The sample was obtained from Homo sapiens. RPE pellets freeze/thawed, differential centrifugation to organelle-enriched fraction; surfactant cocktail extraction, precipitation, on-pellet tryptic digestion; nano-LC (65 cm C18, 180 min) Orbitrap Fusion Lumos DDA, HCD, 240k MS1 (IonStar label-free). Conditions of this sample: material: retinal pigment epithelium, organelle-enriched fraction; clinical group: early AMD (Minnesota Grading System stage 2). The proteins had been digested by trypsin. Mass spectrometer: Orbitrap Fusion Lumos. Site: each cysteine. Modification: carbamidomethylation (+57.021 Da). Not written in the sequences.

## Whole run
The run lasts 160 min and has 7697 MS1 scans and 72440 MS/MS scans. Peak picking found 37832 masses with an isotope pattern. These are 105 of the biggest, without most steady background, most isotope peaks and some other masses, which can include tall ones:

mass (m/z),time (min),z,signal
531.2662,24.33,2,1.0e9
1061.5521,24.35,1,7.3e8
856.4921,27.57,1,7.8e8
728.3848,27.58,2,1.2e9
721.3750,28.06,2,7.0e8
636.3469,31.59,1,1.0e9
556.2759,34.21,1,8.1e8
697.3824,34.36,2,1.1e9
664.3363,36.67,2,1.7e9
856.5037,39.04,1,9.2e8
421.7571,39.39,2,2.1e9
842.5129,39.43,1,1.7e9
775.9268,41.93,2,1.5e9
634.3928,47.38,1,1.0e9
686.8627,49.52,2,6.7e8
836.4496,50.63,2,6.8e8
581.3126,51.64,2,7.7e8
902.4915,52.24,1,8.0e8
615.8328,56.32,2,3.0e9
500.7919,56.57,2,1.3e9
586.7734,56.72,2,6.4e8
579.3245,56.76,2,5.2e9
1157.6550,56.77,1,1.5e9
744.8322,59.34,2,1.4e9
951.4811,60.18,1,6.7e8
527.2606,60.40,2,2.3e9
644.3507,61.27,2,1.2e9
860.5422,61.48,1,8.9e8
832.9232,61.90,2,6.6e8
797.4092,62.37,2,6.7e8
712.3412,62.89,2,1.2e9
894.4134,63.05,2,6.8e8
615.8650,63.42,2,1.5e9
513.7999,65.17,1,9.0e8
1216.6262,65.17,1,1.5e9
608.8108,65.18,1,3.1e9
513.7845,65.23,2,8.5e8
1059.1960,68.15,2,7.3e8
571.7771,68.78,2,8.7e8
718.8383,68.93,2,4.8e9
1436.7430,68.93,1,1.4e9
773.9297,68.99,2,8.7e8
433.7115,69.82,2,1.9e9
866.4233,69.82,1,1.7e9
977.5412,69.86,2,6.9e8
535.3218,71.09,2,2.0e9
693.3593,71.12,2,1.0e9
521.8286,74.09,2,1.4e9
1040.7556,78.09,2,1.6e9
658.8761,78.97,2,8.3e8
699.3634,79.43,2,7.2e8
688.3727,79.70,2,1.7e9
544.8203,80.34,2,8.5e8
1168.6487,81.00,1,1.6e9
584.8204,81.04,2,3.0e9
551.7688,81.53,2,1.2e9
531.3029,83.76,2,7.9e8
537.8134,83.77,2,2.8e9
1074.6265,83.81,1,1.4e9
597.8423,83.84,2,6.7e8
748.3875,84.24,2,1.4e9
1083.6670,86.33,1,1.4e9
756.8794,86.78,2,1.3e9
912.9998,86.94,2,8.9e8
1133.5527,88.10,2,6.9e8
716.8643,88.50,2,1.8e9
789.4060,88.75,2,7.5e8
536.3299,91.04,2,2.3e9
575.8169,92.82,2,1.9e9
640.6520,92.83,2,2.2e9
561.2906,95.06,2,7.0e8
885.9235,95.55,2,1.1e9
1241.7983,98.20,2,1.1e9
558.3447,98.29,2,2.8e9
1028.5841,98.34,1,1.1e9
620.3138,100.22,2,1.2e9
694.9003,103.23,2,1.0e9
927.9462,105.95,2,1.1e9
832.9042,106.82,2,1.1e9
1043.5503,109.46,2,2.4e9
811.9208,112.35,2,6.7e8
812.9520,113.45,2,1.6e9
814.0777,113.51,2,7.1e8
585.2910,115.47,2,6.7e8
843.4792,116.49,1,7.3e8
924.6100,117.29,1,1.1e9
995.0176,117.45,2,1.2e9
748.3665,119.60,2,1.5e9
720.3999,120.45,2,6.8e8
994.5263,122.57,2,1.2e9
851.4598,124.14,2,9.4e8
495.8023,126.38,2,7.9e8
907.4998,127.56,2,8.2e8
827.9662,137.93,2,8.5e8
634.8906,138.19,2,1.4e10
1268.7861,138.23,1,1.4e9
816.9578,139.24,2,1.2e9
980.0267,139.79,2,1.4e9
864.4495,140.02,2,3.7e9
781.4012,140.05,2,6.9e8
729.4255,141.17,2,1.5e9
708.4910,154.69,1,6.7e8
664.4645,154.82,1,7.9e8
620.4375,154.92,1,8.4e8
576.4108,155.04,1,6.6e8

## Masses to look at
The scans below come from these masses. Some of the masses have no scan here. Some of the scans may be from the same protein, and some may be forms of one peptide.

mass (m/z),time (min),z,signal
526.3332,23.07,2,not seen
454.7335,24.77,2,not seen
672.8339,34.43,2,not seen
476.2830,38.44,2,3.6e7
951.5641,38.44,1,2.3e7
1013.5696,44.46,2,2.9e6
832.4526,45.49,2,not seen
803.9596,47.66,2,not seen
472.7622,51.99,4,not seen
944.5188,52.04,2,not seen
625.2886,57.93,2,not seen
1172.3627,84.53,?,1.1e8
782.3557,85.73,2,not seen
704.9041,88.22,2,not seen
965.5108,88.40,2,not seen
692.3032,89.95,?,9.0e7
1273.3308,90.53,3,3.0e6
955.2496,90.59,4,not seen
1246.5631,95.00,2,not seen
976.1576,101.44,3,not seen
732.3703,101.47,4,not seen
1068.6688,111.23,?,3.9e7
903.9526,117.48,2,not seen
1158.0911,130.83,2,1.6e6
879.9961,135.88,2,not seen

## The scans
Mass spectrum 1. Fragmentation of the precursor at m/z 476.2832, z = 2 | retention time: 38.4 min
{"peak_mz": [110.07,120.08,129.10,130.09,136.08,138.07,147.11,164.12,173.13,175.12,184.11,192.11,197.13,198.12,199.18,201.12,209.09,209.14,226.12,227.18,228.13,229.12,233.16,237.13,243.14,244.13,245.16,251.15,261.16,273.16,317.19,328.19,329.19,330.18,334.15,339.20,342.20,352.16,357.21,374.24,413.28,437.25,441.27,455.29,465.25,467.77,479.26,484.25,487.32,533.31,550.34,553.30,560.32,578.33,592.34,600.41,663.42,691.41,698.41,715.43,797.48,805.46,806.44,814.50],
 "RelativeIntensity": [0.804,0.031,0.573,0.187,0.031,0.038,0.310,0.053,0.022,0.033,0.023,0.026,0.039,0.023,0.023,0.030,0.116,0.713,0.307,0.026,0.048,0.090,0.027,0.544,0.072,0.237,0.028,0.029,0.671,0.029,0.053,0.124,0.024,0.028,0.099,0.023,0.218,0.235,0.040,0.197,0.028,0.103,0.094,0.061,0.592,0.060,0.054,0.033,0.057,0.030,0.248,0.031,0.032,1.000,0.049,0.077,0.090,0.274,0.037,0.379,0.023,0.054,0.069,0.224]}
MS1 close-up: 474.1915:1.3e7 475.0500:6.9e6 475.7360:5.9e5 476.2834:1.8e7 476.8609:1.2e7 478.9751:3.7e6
Marked peaks: 147.11 = y1 +K, 261.16 = y2 +N, 374.24 = y3 +I, 487.32 = y4 +L, 600.41 = y5 +L, 715.43 = y6 +D, 814.50 = y7 +V, 237.13 = b2 +HV, 352.16 = b3 +D, 465.25 = b4 +L, 578.33 = b5 +L, 691.41 = b6 +I, 805.46 = b7 +N, 129.10 = y1-H2O, 130.09 = y1-NH3, 243.14 = y2-H2O, 244.13 = y2-NH3, 357.21 = y3-NH3, 698.41 = y6-NH3, 797.48 = y7-NH3, 334.15 = b3-H2O, 560.32 = b5-H2O, 209.14 = a2, 437.25 = a4, 550.34 = a5, 663.42 = a6, 467.77 = precursor-NH3^2, 199.18 = internal LL-CO, 201.12 = internal DL-CO, 227.18 = internal LL, 228.13 = internal IN, 229.12 = internal DL, 328.19 = internal VDL, 342.20 = internal DLL, 441.27 = internal VDLL, 455.29 = internal DLLI, 110.07 = imm H
Best hit: HVDLLINK
Est. probability: 99%
Next best: none in contention

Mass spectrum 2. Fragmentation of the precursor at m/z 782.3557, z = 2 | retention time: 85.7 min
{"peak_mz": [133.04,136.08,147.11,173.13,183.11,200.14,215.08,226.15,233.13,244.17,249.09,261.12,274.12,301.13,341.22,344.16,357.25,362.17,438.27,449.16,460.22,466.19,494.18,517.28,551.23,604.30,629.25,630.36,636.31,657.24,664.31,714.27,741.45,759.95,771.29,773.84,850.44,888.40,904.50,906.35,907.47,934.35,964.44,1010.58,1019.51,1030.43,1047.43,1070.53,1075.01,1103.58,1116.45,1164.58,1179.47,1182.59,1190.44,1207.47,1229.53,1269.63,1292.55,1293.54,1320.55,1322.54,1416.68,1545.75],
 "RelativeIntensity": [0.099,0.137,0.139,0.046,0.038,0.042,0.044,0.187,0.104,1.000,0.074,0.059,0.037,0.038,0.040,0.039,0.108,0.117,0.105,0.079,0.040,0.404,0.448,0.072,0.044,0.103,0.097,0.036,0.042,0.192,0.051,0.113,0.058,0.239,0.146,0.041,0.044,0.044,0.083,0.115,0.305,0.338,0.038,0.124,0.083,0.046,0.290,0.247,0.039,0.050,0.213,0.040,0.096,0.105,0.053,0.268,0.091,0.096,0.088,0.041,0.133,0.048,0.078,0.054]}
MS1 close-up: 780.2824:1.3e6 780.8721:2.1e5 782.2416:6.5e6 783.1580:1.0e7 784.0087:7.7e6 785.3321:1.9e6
Marked peaks: 147.11 = y1 +K, 244.17 = y2 +P, 357.25 = y3 +L, 517.28 = y4 +C, 630.36 = y5 +L, 850.44 = y7 +GY, 907.47 = y8 +G, 1070.53 = y9 +Y, 604.30 = y10^2 +H, 494.18 = b4, 657.24 = b5 +Y, 714.27 = b6 +G, 771.29 = b7 +G, 934.35 = b8 +Y, 1047.43 = b9 +L, 1207.47 = b10 +C, 1320.55 = b11 +L, 226.15 = y2-H2O, 1190.44 = b10-NH3, 133.04 = a1, 466.19 = a4, 629.25 = a5, 906.35 = a8, 1179.47 = a10, 1292.55 = a11, 773.84 = precursor-NH3^2, 274.12 = internal LC, 301.13 = internal HY, 136.08 = imm Y
Best hit: CVN(-17.03)HYGGYLCLPK
Est. probability: 75%
Next best: something else [25%]

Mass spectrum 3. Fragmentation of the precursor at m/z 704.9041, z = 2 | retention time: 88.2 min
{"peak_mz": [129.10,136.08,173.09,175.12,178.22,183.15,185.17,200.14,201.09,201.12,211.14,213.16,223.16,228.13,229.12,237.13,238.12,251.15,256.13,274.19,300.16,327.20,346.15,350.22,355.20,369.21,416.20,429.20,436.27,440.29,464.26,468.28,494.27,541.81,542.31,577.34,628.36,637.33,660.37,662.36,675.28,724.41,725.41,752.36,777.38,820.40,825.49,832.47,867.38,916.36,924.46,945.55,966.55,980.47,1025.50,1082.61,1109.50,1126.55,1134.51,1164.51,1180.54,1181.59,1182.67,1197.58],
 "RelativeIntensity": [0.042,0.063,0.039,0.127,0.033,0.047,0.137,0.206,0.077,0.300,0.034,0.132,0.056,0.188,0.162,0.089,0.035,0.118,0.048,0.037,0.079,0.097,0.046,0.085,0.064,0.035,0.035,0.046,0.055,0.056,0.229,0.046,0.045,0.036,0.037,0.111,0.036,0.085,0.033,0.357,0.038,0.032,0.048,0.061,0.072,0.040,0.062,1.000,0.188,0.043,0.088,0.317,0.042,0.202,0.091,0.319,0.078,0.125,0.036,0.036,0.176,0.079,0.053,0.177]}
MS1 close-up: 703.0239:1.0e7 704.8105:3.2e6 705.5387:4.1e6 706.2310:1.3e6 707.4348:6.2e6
Marked peaks: 175.12 = y1 +R, 832.47 = y7, 945.55 = y8 +L, 1082.61 = y9 +H, 541.81 = y9^2, 228.13 = b2 +NI, 327.20 = b3 +V, 464.26 = b4 +H, 577.34 = b5 +L, 200.14 = a2, 436.27 = a4, 350.22 = internal IVH
Best hit: NIVHLPVFLNSR
Est. probability: 90%
Next best: none in contention

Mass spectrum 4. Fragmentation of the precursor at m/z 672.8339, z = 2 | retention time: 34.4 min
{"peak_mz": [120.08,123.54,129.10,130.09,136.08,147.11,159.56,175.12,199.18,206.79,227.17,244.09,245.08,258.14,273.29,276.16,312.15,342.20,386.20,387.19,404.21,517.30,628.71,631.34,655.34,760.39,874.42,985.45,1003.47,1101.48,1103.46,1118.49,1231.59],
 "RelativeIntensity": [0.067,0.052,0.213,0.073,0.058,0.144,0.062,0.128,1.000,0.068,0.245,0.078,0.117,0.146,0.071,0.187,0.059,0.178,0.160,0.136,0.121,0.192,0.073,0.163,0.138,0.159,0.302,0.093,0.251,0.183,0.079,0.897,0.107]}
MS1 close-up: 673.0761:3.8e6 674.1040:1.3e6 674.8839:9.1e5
Marked peaks: 147.11 = y1 +K, 276.16 = y2 +E, 404.21 = y3 +Q, 517.30 = y4 +L, 631.34 = y5 +N, 760.39 = y6 +E, 874.42 = y7 +N, 1003.47 = y8 +E, 1118.49 = y9 +D, 1231.59 = y10 +L, 227.17 = b2 +LL, 342.20 = b3 +D, 129.10 = y1-H2O, 130.09 = y1-NH3, 258.14 = y2-H2O, 386.20 = y3-H2O, 387.19 = y3-NH3, 985.45 = y8-H2O, 1101.48 = y9-NH3, 199.18 = a2, 244.09 = internal EN, 245.08 = internal DE
Best hit: LLDENENLQEK
Est. probability: 99%
Next best: none in contention

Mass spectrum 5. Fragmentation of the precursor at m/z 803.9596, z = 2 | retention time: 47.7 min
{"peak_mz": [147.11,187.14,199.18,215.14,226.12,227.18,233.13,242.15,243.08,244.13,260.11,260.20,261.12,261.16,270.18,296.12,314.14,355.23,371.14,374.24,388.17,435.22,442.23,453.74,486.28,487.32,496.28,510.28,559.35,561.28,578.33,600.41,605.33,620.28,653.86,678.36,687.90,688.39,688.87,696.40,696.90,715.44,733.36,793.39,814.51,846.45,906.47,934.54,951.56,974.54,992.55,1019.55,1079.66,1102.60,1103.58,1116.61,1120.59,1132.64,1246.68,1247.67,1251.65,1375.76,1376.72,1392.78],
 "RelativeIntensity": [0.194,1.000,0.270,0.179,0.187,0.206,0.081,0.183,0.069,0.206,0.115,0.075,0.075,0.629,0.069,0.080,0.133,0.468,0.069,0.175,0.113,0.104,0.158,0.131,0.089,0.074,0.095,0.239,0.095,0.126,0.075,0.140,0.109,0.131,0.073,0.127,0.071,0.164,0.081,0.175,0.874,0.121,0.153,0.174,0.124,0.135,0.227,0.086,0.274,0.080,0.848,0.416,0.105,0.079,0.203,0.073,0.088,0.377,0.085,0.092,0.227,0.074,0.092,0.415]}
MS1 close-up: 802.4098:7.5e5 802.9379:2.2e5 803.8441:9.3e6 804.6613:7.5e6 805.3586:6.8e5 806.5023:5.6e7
Relative to scan 1, this peptide measures about 655.35 Da heavier. Recurring here: scan 1's y1, y2, y3, y4, y5, y6 and y7. Shifted by that mass: that scan's b4 to 1120.59 (b10 here).
Marked peaks: 147.11 = y1 +K, 261.16 = y2 +N, 374.24 = y3 +I, 487.32 = y4 +L, 600.41 = y5 +L, 715.44 = y6 +D, 814.51 = y7 +V, 951.56 = y8 +H, 1079.66 = y9 +K, 1392.78 = y12 +PTD, 696.90 = y12^2, 215.14 = b2 +TI, 1120.59 = b10, 244.13 = y2-NH3, 934.54 = y8-NH3, 1375.76 = y12-NH3, 687.90 = y12-H2O^2, 1102.60 = b10-H2O, 1103.58 = b10-NH3, 187.14 = a2, 296.12 = internal PTD-H2O, 314.14 = internal PTD, 442.23 = internal PTDK, 678.36 = internal PTDKHV
Best hit: TIPTDKHVDLLINK
Est. probability: 99%
Next best: none in contention
Likely interfering peptide: LLQMQPAQHGEIIK, 2+, precursor 803.44. Ions: 227.18 = b2, 260.20 = y2, 355.23 = b3, 486.28 = b4, 559.35 = y5, 696.40 = y6, 992.55 = y9, 1251.65 = y11

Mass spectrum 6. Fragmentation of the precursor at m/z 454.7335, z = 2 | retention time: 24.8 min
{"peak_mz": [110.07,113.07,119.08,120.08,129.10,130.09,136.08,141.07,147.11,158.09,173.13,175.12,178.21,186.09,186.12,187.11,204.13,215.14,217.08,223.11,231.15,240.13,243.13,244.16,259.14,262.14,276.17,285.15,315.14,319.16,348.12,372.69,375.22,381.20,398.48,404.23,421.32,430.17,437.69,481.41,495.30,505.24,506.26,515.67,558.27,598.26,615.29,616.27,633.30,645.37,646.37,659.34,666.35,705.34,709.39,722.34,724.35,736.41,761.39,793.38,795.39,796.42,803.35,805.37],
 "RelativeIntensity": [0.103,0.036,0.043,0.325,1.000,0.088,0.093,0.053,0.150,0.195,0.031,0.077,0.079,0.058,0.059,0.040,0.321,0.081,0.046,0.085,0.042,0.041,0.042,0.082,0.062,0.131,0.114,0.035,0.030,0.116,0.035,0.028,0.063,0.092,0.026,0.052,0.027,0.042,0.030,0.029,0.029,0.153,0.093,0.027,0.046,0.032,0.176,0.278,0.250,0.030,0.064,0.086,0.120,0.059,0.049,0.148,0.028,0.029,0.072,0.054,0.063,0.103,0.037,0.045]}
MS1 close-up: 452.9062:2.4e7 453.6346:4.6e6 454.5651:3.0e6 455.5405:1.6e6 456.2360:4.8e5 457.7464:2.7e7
Marked peaks: 147.11 = y1 +K, 262.14 = y2 +D, 505.24 = y4 +GW, 633.30 = y5 +Q, 276.17 = b2 +KF, 404.23 = b3 +Q, 129.10 = y1-H2O, 130.09 = y1-NH3, 615.29 = y5-H2O, 616.27 = y5-NH3, 259.14 = b2-NH3, 120.08 = imm F
Best hit: KFQGWDK
Est. probability: 50%
Next best: FKQGWDK [40%]
The peaks leave doubt about the order of one residue pair.

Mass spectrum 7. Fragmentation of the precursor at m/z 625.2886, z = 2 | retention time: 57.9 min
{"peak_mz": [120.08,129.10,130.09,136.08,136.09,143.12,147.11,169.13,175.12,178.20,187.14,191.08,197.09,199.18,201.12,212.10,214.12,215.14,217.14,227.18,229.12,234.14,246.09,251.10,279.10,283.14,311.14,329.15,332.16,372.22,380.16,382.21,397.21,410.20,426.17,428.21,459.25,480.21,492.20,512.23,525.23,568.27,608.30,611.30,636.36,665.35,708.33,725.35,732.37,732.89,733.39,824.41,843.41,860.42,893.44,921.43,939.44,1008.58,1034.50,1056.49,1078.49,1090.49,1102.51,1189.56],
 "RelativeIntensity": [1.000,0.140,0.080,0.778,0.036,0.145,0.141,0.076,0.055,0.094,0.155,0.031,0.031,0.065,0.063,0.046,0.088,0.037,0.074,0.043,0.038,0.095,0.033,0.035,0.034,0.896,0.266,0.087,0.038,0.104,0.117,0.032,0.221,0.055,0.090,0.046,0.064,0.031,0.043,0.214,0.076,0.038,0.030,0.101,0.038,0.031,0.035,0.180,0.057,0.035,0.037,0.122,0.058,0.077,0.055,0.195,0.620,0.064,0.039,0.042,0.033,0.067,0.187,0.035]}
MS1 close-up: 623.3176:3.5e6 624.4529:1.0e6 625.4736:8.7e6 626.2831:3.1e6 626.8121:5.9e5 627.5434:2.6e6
Marked peaks: 147.11 = y1 +K, 234.14 = y2 +S, 397.21 = y3 +Y, 512.23 = y4 +D, 611.30 = y5 +V, 725.35 = y6 +N, 824.41 = y7 +V, 939.44 = y8 +S(+27.99), 1102.51 = y9 +Y, 311.14 = b2 +FY, 426.17 = b3 +S(+27.99), 525.23 = b4 +V, 129.10 = y1-H2O, 130.09 = y1-NH3, 921.43 = y8-H2O, 283.14 = a2, 214.12 = internal VN, 251.10 = internal YS, 279.10 = internal YS(+27.99), 329.15 = internal S(+27.99)VN, 428.21 = internal S(+27.99)VNV, 492.20 = internal YS(+27.99)VN, 120.08 = imm F, 136.08 = imm Y
Best hit: FYS(+27.99)VNVDYSK
Est. probability: 90%
Next best: none in contention

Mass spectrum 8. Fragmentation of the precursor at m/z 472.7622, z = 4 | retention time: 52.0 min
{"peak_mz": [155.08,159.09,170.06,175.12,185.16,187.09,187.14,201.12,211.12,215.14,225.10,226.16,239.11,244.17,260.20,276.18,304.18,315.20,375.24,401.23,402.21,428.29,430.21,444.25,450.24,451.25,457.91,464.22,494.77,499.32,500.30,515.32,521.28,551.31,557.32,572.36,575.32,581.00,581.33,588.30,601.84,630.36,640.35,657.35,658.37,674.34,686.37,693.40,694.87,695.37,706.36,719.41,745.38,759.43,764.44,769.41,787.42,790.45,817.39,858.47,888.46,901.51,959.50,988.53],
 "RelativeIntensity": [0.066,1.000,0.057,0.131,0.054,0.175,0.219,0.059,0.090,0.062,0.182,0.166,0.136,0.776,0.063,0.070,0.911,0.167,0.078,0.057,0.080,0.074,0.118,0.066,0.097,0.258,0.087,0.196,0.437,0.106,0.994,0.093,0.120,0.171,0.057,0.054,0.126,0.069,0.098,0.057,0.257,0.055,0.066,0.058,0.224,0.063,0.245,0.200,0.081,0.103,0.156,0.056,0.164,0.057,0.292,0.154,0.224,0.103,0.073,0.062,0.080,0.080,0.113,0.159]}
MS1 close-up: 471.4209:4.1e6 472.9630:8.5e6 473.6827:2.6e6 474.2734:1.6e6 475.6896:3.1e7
Marked peaks: 244.17 = y2 +PK, 315.20 = y3 +A, 428.29 = y4 +L, 499.32 = y5 +A, 693.40 = y7 +GH, 764.44 = y8 +A, 901.51 = y9 +H, 451.25 = y9^2, 988.53 = y10 +S, 494.77 = y10^2, 551.31 = y11^2 +I, 601.84 = y12^2 +T, 694.87 = y13^2 +W, 304.18 = b2 +RF, 401.23 = b3 +P, 500.30 = b4 +V, 686.37 = b5 +W, 787.42 = b6 +T, 226.16 = y2-H2O, 769.41 = b6-H2O, 276.18 = a2, 759.43 = a6, 187.14 = internal TI-CO, 201.12 = internal IS, 215.14 = internal TI, 225.10 = internal SH, 159.09 = imm W, 695.37 = y13^2 M+1
Best hit: RFPVWTISHAGHALAPK
Est. probability: 99%
Next best: none in contention

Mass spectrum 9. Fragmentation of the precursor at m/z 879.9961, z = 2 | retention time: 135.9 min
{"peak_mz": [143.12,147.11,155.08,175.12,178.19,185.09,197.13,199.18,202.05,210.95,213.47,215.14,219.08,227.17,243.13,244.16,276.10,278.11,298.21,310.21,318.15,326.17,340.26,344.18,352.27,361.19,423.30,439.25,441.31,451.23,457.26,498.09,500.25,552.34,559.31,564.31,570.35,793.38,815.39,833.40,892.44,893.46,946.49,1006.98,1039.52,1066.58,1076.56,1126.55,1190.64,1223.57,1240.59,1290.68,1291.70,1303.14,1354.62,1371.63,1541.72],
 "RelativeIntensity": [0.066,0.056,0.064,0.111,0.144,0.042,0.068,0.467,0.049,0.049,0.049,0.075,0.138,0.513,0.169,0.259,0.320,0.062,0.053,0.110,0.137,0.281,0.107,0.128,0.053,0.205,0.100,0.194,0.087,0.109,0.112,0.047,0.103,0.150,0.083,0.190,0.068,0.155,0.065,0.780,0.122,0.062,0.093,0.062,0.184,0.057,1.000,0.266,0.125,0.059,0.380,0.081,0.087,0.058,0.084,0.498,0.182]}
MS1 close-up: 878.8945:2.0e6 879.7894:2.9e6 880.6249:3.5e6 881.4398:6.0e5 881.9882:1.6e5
Marked peaks: 147.11 = y1 +K, 244.16 = y2 +P, 559.31 = y5 +SLD, 1076.56 = y10, 1290.68 = y12 +TL, 227.17 = b2 +LL, 340.26 = b3 +L, 552.34 = b5-H2O, 199.18 = a2, 318.15 = internal PGY, 326.17 = internal LDP, 344.18 = internal LET, 457.26 = internal LLET
Best hit: LLLETLPGYSLSLDPK
Est. probability: 99%
Next best: none in contention

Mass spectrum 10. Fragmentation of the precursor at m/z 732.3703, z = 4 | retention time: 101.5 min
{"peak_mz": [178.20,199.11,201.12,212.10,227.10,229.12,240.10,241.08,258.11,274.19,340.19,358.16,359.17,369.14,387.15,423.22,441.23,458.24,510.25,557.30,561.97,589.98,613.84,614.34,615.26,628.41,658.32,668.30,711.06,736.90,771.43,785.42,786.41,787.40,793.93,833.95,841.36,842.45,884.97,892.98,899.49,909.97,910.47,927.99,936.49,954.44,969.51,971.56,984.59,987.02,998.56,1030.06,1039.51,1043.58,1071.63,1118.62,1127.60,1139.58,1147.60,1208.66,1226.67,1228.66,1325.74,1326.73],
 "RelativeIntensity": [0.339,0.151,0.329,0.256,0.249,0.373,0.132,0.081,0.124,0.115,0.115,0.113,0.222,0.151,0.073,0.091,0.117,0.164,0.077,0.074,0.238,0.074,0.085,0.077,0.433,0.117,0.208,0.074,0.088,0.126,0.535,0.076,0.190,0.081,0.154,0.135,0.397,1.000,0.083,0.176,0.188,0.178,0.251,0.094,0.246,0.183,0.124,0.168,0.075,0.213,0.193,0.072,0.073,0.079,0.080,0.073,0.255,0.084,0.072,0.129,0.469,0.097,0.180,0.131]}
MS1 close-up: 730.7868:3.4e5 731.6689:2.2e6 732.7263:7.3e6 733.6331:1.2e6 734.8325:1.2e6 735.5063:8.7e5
Marked peaks: 658.32 = y6, 786.41 = y7 +K, 899.49 = y8 +I, 998.56 = y9 +V, 1127.60 = y10 +E, 1226.67 = y11 +V, 613.84 = y11^2, 1325.74 = y12 +V, 736.90 = y13^2 +F, 793.93 = y14^2 +N, 842.45 = y15^2 +P, 561.97 = y15^3, 892.98 = y16^2 +T, 936.49 = y17^2 +S, 987.02 = y18^2 +T, 229.12 = b2 +VE, 358.16 = b3 +E, 615.26 = b5 +QE, 841.36 = b7 +PE, 954.44 = b8 +L, 1208.66 = y11-H2O, 785.42 = y14-NH3^2, 833.95 = y15-NH3^2, 1147.60 = y21-H2O^2, 201.12 = a2, 199.11 = internal TP, 212.10 = internal PN, 227.10 = internal EP, 240.10 = internal EQ-H2O, 258.11 = internal EQ, 340.19 = internal PEL, 359.17 = internal PNF, 369.14 = internal EEQ-H2O, 387.15 = internal EEQ, 458.24 = internal PNFV
Best hit: VEEQEPELTSTPNFVVEVIKNDD(-18.01)GKK
Est. probability: 40%
Next best: VEEQEPELTSTPNFVVEVIKND(-18.01)DGKK [40%]; something else [20%]
Localization is not certain.

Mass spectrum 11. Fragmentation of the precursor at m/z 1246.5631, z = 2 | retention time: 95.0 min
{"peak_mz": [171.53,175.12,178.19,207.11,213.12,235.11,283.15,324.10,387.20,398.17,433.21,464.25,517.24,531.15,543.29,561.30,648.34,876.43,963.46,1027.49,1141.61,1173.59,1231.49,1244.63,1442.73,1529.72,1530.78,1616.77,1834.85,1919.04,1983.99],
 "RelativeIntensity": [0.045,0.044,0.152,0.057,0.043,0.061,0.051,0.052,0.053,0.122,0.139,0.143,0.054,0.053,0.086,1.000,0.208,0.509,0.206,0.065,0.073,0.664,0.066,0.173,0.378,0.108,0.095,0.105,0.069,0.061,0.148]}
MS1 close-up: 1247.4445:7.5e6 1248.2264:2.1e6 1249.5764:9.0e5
Marked peaks: 464.25 = y4, 561.30 = y5 +P, 648.34 = y6 +S, 876.43 = y8 +PM, 963.46 = y9 +S, 1173.59 = y11 +PL, 1244.63 = y12 +A, 1442.73 = y14 +PT, 235.11 = b2 +YA, 398.17 = b3 +Y, 207.11 = a2
Best hit: YAYFNGCSSPTAPLSPMSPPGYK
Est. probability: 99%
Next best: none in contention

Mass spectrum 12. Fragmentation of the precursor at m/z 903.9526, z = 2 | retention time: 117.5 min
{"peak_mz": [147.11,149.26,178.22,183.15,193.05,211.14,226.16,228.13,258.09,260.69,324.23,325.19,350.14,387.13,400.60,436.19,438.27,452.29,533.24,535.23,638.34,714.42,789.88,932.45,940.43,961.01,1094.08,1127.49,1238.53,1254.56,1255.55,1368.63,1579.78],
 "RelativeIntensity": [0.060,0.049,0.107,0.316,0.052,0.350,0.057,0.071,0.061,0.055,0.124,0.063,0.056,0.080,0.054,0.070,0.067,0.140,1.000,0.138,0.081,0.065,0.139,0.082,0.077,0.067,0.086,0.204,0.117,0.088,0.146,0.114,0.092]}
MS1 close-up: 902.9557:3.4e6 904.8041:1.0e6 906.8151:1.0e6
Marked peaks: nothing assigned
Best hit: not identified

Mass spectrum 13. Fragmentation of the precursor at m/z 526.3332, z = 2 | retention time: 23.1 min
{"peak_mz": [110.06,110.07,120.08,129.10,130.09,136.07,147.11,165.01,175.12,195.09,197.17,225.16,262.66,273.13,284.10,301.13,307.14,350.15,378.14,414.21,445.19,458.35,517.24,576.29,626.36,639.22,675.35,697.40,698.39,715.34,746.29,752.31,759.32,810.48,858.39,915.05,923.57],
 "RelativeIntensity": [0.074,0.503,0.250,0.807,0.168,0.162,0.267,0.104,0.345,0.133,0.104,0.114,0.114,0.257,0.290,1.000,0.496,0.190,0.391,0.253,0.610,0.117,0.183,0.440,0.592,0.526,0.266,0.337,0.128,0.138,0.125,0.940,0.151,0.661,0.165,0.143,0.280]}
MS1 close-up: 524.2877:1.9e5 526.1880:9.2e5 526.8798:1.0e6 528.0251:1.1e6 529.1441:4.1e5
Marked peaks: nothing assigned
Best hit: unknown

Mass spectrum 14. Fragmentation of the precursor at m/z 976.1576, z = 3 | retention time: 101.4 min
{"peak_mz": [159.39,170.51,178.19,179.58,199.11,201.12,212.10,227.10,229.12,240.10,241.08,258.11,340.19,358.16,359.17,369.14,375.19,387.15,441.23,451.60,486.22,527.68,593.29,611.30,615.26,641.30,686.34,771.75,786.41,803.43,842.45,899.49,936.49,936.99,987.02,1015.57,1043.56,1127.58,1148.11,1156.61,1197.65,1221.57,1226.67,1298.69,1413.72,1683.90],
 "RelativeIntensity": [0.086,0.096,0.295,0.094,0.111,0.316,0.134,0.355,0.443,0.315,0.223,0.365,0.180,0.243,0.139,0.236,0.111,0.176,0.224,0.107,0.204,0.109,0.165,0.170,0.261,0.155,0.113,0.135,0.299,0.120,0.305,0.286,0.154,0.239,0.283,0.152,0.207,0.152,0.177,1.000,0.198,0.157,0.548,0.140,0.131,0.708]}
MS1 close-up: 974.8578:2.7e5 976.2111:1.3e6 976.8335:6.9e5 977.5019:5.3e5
Marked peaks: 786.41 = y7, 899.49 = y8 +I, 1226.67 = y11 +VEV, 1683.90 = y15, 842.45 = y15^2, 936.49 = y17^2 +ST, 987.02 = y18^2 +T, 1043.56 = y19^2 +L, 1156.61 = y21^2 +PE, 229.12 = b2 +VE, 358.16 = b3 +E, 486.22 = b4 +Q, 615.26 = b5 +E, 201.12 = a2, 199.11 = internal TP, 212.10 = internal PN, 227.10 = internal EP, 240.10 = internal EQ-H2O, 258.11 = internal EQ, 340.19 = internal PEL, 359.17 = internal PNF, 369.14 = internal EEQ-H2O, 387.15 = internal EEQ, 441.23 = internal PELT, 936.99 = y17^2 M+1
Best hit: VEEQEPELTSTPNFVVEVIKND(-18.01)DGKK
Est. probability: 20%
Next best: VEEQEPELTSTPNFVVEVIKNDD(-18.01)GKK [20%]; something else [60%]
Localization is not certain.

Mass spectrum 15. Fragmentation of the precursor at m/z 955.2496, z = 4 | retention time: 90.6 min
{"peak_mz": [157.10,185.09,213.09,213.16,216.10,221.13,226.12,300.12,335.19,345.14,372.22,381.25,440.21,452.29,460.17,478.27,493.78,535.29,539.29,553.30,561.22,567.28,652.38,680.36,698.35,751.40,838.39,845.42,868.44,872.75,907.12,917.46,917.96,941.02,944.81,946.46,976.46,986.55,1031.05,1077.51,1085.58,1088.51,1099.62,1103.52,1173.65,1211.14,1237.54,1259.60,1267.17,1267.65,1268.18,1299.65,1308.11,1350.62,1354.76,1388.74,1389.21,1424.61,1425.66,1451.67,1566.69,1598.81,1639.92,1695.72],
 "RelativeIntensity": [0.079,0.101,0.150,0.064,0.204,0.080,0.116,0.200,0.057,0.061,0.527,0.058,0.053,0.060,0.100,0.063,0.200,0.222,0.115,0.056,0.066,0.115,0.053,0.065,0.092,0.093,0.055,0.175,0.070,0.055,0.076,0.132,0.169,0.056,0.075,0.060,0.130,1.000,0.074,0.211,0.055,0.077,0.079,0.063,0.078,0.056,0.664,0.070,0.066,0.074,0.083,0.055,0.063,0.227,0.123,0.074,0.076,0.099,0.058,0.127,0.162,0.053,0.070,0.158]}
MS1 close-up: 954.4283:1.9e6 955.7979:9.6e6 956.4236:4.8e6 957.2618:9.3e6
Marked peaks: 335.19 = y3 +STK, 986.55 = y9, 493.78 = y9^2, 1099.62 = y10 +I, 1354.76 = y13 +PSA, 1639.92 = y16 +PTS, 1268.18 = y24^2, 1388.74 = y27^2 +PGS, 1173.65 = y34^3, 185.09 = b2 +SP, 300.12 = b3 +D, 567.28 = b6 +PGI, 680.36 = b7 +L, 751.40 = b8 +A, 1598.81 = b16, 868.44 = b17^2 +H, 907.12 = b27^3, 944.81 = b28^3 +I, 698.35 = b14-NH3^2, 157.10 = a2, 539.29 = a6, 381.25 = internal PGIL, 452.29 = internal PGILA, 553.30 = internal PDVLQ
Best hit: SPDPGILAYKPGSESVHTVDKPTSPSAIPDVLQVSTK
Est. probability: 90%
Next best: none in contention
Likely interfering peptide: SQEDTICTMFYYPQK, 2+, precursor 955.92. Ions: 216.10 = b2, 345.14 = b3, 372.22 = y3, 460.17 = b4, 535.29 = y4, 845.42 = y6, 976.46 = y7, 1077.51 = y8, 1237.54 = y9, 1350.62 = y10, 1451.67 = y11, 1566.69 = y12

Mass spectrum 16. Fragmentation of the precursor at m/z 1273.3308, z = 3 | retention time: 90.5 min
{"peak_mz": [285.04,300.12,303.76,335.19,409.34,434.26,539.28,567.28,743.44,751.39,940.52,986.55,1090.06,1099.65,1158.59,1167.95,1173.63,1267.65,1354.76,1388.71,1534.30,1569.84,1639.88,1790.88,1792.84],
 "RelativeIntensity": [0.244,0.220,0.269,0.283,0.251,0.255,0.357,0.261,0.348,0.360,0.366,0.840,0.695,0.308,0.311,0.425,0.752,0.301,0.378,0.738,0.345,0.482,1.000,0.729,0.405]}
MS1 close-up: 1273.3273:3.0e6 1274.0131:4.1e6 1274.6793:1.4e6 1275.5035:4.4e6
Same neutral mass as scan 15, at another charge and at about the same time. The peaks in common include scan 15's b6, b8, y3, y9, y13, y16, y27^2 and y34^3.
Marked peaks: 335.19 = y3 +STK, 434.26 = y4 +V, 986.55 = y9, 1099.65 = y10 +I, 1354.76 = y13 +PSA, 1639.88 = y16 +PTS, 1388.71 = y27^2, 1534.30 = y29^2 +YK, 1569.84 = y30^2 +A, 1173.63 = y34^3, 300.12 = b3 +SPD, 567.28 = b6 +PGI, 751.39 = b8 +LA, 1090.06 = b21^2, 1267.65 = precursor-NH3^3
Best hit: SPDPGILAYKPGSESVHTVDKPTSPSAIPDVLQVSTK
Est. probability: 90%
Next best: none in contention

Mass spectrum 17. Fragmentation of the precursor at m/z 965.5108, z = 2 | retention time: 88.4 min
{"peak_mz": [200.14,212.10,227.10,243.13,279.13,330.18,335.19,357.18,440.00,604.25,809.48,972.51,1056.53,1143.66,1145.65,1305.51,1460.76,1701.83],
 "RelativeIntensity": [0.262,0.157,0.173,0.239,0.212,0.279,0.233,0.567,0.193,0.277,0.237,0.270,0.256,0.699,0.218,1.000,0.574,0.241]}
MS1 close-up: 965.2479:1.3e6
Marked peaks: 335.19 = y3 +TSK, 1143.66 = y10, 1460.76 = y13 +GME, 243.13 = b2 +LE, 357.18 = b3 +N
Best hit: LENIGMEPLEKLEVTSK
Est. probability: 90%
Next best: none in contention

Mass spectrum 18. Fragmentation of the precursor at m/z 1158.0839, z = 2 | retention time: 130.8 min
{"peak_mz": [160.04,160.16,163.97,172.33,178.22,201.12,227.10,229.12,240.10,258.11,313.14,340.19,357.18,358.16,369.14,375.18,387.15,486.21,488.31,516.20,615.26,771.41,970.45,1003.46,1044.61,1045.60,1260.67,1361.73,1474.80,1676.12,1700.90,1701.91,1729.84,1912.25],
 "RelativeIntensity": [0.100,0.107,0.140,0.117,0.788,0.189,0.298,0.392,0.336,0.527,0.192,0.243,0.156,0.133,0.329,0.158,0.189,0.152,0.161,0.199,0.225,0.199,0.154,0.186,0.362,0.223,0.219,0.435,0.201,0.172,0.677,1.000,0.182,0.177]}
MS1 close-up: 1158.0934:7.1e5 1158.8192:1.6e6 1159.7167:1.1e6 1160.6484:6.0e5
Marked peaks: 488.31 = y4, 1044.61 = y9, 1260.67 = y11 +S(+27.99)T, 1361.73 = y12 +T, 1474.80 = y13 +L, 1700.90 = y15 +PE, 229.12 = b2 +VE, 358.16 = b3 +E, 486.21 = b4 +Q, 615.26 = b5 +E, 201.12 = a2, 369.14 = internal EEQ-H2O, 387.15 = internal EEQ, 1701.91 = y15 M+1
Best hit: VEEQEPELTS(+27.99)TPNFVVEVIK
Est. probability: 30%
Next best: VEEQEPELTST(+27.99)PNFVVEVIK [10%]; something else [60%]
Localization is not certain.

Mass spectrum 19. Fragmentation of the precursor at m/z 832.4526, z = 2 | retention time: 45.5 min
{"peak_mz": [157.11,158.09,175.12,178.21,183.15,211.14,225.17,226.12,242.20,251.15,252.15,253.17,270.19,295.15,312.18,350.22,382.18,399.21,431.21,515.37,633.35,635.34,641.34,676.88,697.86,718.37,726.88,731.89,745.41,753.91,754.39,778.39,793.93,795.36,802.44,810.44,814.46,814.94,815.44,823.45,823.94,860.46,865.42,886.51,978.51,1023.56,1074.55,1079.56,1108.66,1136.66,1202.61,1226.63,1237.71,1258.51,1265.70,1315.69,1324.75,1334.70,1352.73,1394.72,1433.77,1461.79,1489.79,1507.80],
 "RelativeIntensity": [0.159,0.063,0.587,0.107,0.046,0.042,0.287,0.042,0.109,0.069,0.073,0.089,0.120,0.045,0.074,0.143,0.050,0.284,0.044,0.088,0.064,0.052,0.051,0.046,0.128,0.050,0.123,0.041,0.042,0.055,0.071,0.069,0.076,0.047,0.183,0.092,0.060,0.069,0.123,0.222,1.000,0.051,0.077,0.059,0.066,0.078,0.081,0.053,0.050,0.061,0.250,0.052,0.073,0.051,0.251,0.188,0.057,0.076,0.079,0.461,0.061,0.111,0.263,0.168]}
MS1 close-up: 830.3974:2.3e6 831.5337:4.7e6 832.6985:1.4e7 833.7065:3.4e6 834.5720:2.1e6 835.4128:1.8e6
Marked peaks: 175.12 = y1 +R, 312.18 = y2 +H, 399.21 = y3 +S, 641.34 = y5 +LE, 778.39 = y6 +H, 865.42 = y7 +S, 978.51 = y8 +L, 1079.56 = y9 +T, 1226.63 = y10 +F, 1394.72 = y12 +PA, 697.86 = y12^2, 1507.80 = y13 +L, 754.39 = y13^2, 270.19 = b2 +RL, 886.51 = b8, 1136.66 = b10 +HL, 1265.70 = b11 +E, 633.35 = b11^2, 1352.73 = b12 +S, 676.88 = b12^2, 1489.79 = b13 +H, 745.41 = b13^2, 157.11 = y1-H2O, 158.09 = y1-NH3, 295.15 = y2-NH3, 382.18 = y3-NH3, 253.17 = b2-NH3, 350.22 = b3-NH3, 1334.70 = b12-H2O, 242.20 = a2, 1108.66 = a10, 1237.71 = a11, 1461.79 = a13, 823.45 = precursor-H2O^2, 823.94 = precursor-NH3^2, 183.15 = internal LP-CO, 211.14 = internal LP
Best hit: RLPAFTLSHLESHR
Est. probability: 99%
Next best: none in contention

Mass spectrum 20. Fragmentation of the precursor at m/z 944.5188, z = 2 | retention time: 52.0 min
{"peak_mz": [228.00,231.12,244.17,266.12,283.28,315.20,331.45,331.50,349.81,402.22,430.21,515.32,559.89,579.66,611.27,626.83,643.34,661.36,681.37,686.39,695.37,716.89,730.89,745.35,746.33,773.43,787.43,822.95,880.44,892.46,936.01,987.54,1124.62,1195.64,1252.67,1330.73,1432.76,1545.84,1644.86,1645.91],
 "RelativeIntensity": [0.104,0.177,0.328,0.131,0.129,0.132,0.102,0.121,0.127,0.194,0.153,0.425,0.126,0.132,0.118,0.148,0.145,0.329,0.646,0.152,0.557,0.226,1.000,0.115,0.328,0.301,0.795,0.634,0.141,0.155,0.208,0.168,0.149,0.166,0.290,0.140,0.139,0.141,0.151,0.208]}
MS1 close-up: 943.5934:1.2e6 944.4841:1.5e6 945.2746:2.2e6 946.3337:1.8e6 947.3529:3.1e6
The same neutral mass as scan 8, in a different charge state and at about the same time. The peaks in common include scan 8's b5, b6, y2 and y3.
Marked peaks: 244.17 = y2 +PK, 315.20 = y3 +A, 686.39 = b5, 787.43 = b6 +T, 987.54 = b8 +IS, 1124.62 = b9 +H, 1195.64 = b10 +A, 1252.67 = b11 +G, 626.83 = b11^2, 695.37 = b12^2 +H, 730.89 = b13^2 +A, 1644.86 = b15 +LA, 822.95 = b15^2, 936.01 = precursor-NH3^2, 266.12 = internal HAG
Best hit: RFPVWTISHAGHALAPK
Est. probability: 99%
Next best: none in contention

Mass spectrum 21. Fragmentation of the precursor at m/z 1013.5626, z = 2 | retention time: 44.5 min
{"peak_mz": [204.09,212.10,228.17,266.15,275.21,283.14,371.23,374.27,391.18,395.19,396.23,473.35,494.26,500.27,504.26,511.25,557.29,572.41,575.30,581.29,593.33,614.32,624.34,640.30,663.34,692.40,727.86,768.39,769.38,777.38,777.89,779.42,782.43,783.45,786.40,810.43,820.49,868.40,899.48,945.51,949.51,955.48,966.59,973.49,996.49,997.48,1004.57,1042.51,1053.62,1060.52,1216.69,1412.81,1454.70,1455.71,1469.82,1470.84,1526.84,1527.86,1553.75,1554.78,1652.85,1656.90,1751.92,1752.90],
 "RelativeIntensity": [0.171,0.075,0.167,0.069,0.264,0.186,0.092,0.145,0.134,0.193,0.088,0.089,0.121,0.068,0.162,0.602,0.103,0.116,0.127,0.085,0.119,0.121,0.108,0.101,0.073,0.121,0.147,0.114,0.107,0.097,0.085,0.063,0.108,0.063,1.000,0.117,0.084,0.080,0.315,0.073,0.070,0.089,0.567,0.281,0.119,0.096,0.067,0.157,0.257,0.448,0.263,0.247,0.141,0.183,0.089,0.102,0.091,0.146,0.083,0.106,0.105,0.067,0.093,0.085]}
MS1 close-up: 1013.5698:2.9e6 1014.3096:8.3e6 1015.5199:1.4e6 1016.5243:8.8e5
Marked peaks: 275.21 = y2 +KK, 374.27 = y3 +V, 473.35 = y4 +V, 572.41 = y5 +V, 966.59 = y9, 1053.62 = y10 +S, 1216.69 = y11 +Y, 1412.81 = y13 +PV, 1469.82 = y14 +G, 1526.84 = y15 +G, 949.51 = y18^2 +LEE, 371.23 = b3 +KLE, 500.27 = b4 +E, 557.29 = b5 +G, 614.32 = b6 +G, 810.43 = b8 +PV, 973.49 = b9 +Y, 1060.52 = b10 +S, 663.34 = b13^2 +PPA, 1454.70 = b14 +E, 727.86 = b14^2, 1553.75 = b15 +V, 777.38 = b15^2, 1652.85 = b16 +V, 1751.92 = b17 +V, 955.48 = b9-H2O, 1042.51 = b10-H2O, 768.39 = b15-H2O^2, 782.43 = a8, 1004.57 = precursor-H2O^2, 212.10 = internal GGP, 228.17 = internal VK, 266.15 = internal PPA, 395.19 = internal PPAE, 494.26 = internal PPAEV, 593.33 = internal PPAEVV, 1455.71 = b14 M+1
Best hit: KLEEGGPVYSPPAEVVVKK
Est. probability: 99%
Next best: none in contention

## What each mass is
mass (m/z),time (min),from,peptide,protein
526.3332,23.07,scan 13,unlabelled,-
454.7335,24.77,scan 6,KFQGWDK (only a guess),"PTPRZ1, if the peptide is right"
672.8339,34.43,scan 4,LLDENENLQEK,PAG1
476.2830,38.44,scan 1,HVDLLINK,SCP2
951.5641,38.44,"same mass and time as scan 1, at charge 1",HVDLLINK,SCP2
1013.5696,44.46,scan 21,KLEEGGPVYSPPAEVVVKK,LETM1
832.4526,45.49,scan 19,RLPAFTLSHLESHR,NCLN
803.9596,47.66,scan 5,TIPTDKHVDLLINK,SCP2
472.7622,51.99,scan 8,RFPVWTISHAGHALAPK,LDAH
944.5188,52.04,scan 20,RFPVWTISHAGHALAPK,LDAH
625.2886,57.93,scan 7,FYS(+27.99)VNVDYSK,NDUFA4
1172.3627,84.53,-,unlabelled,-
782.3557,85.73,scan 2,CVN(-17.03)HYGGYLCLPK (uncertain),"EFEMP1, if the peptide is right"
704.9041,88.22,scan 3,NIVHLPVFLNSR,KIDINS220
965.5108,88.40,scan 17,LENIGMEPLEKLEVTSK,TRAPPC9
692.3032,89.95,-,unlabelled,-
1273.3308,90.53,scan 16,SPDPGILAYKPGSESVHTVDKPTSPSAIPDVLQVSTK,PNPLA8
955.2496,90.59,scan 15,SPDPGILAYKPGSESVHTVDKPTSPSAIPDVLQVSTK,PNPLA8
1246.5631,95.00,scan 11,YAYFNGCSSPTAPLSPMSPPGYK,GJA1
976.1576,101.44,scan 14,VEEQEPELTSTPNFVVEVIKND(-18.01)DGKK (only a guess),"C1QBP, if the peptide is right"
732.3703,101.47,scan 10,VEEQEPELTSTPNFVVEVIKNDD(-18.01)GKK (site uncertain),C1QBP
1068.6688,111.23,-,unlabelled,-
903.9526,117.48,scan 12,unlabelled,-
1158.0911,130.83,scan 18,VEEQEPELTS(+27.99)TPNFVVEVIK (only a guess),"C1QBP, if the peptide is right"
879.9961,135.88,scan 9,LLLETLPGYSLSLDPK,TRAPPC9

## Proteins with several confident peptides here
- Scans 1 and 5: 2 peptides of Sterol carrier protein 2 (SCP2, P22307). These scans cover residues 137-150 of its 547 residues.
- Scans 9 and 17: 2 peptides of Trafficking protein particle complex subunit 9 (TRAPPC9, Q96Q05). These scans cover residues 431-446 and 738-754 of its 1148 residues.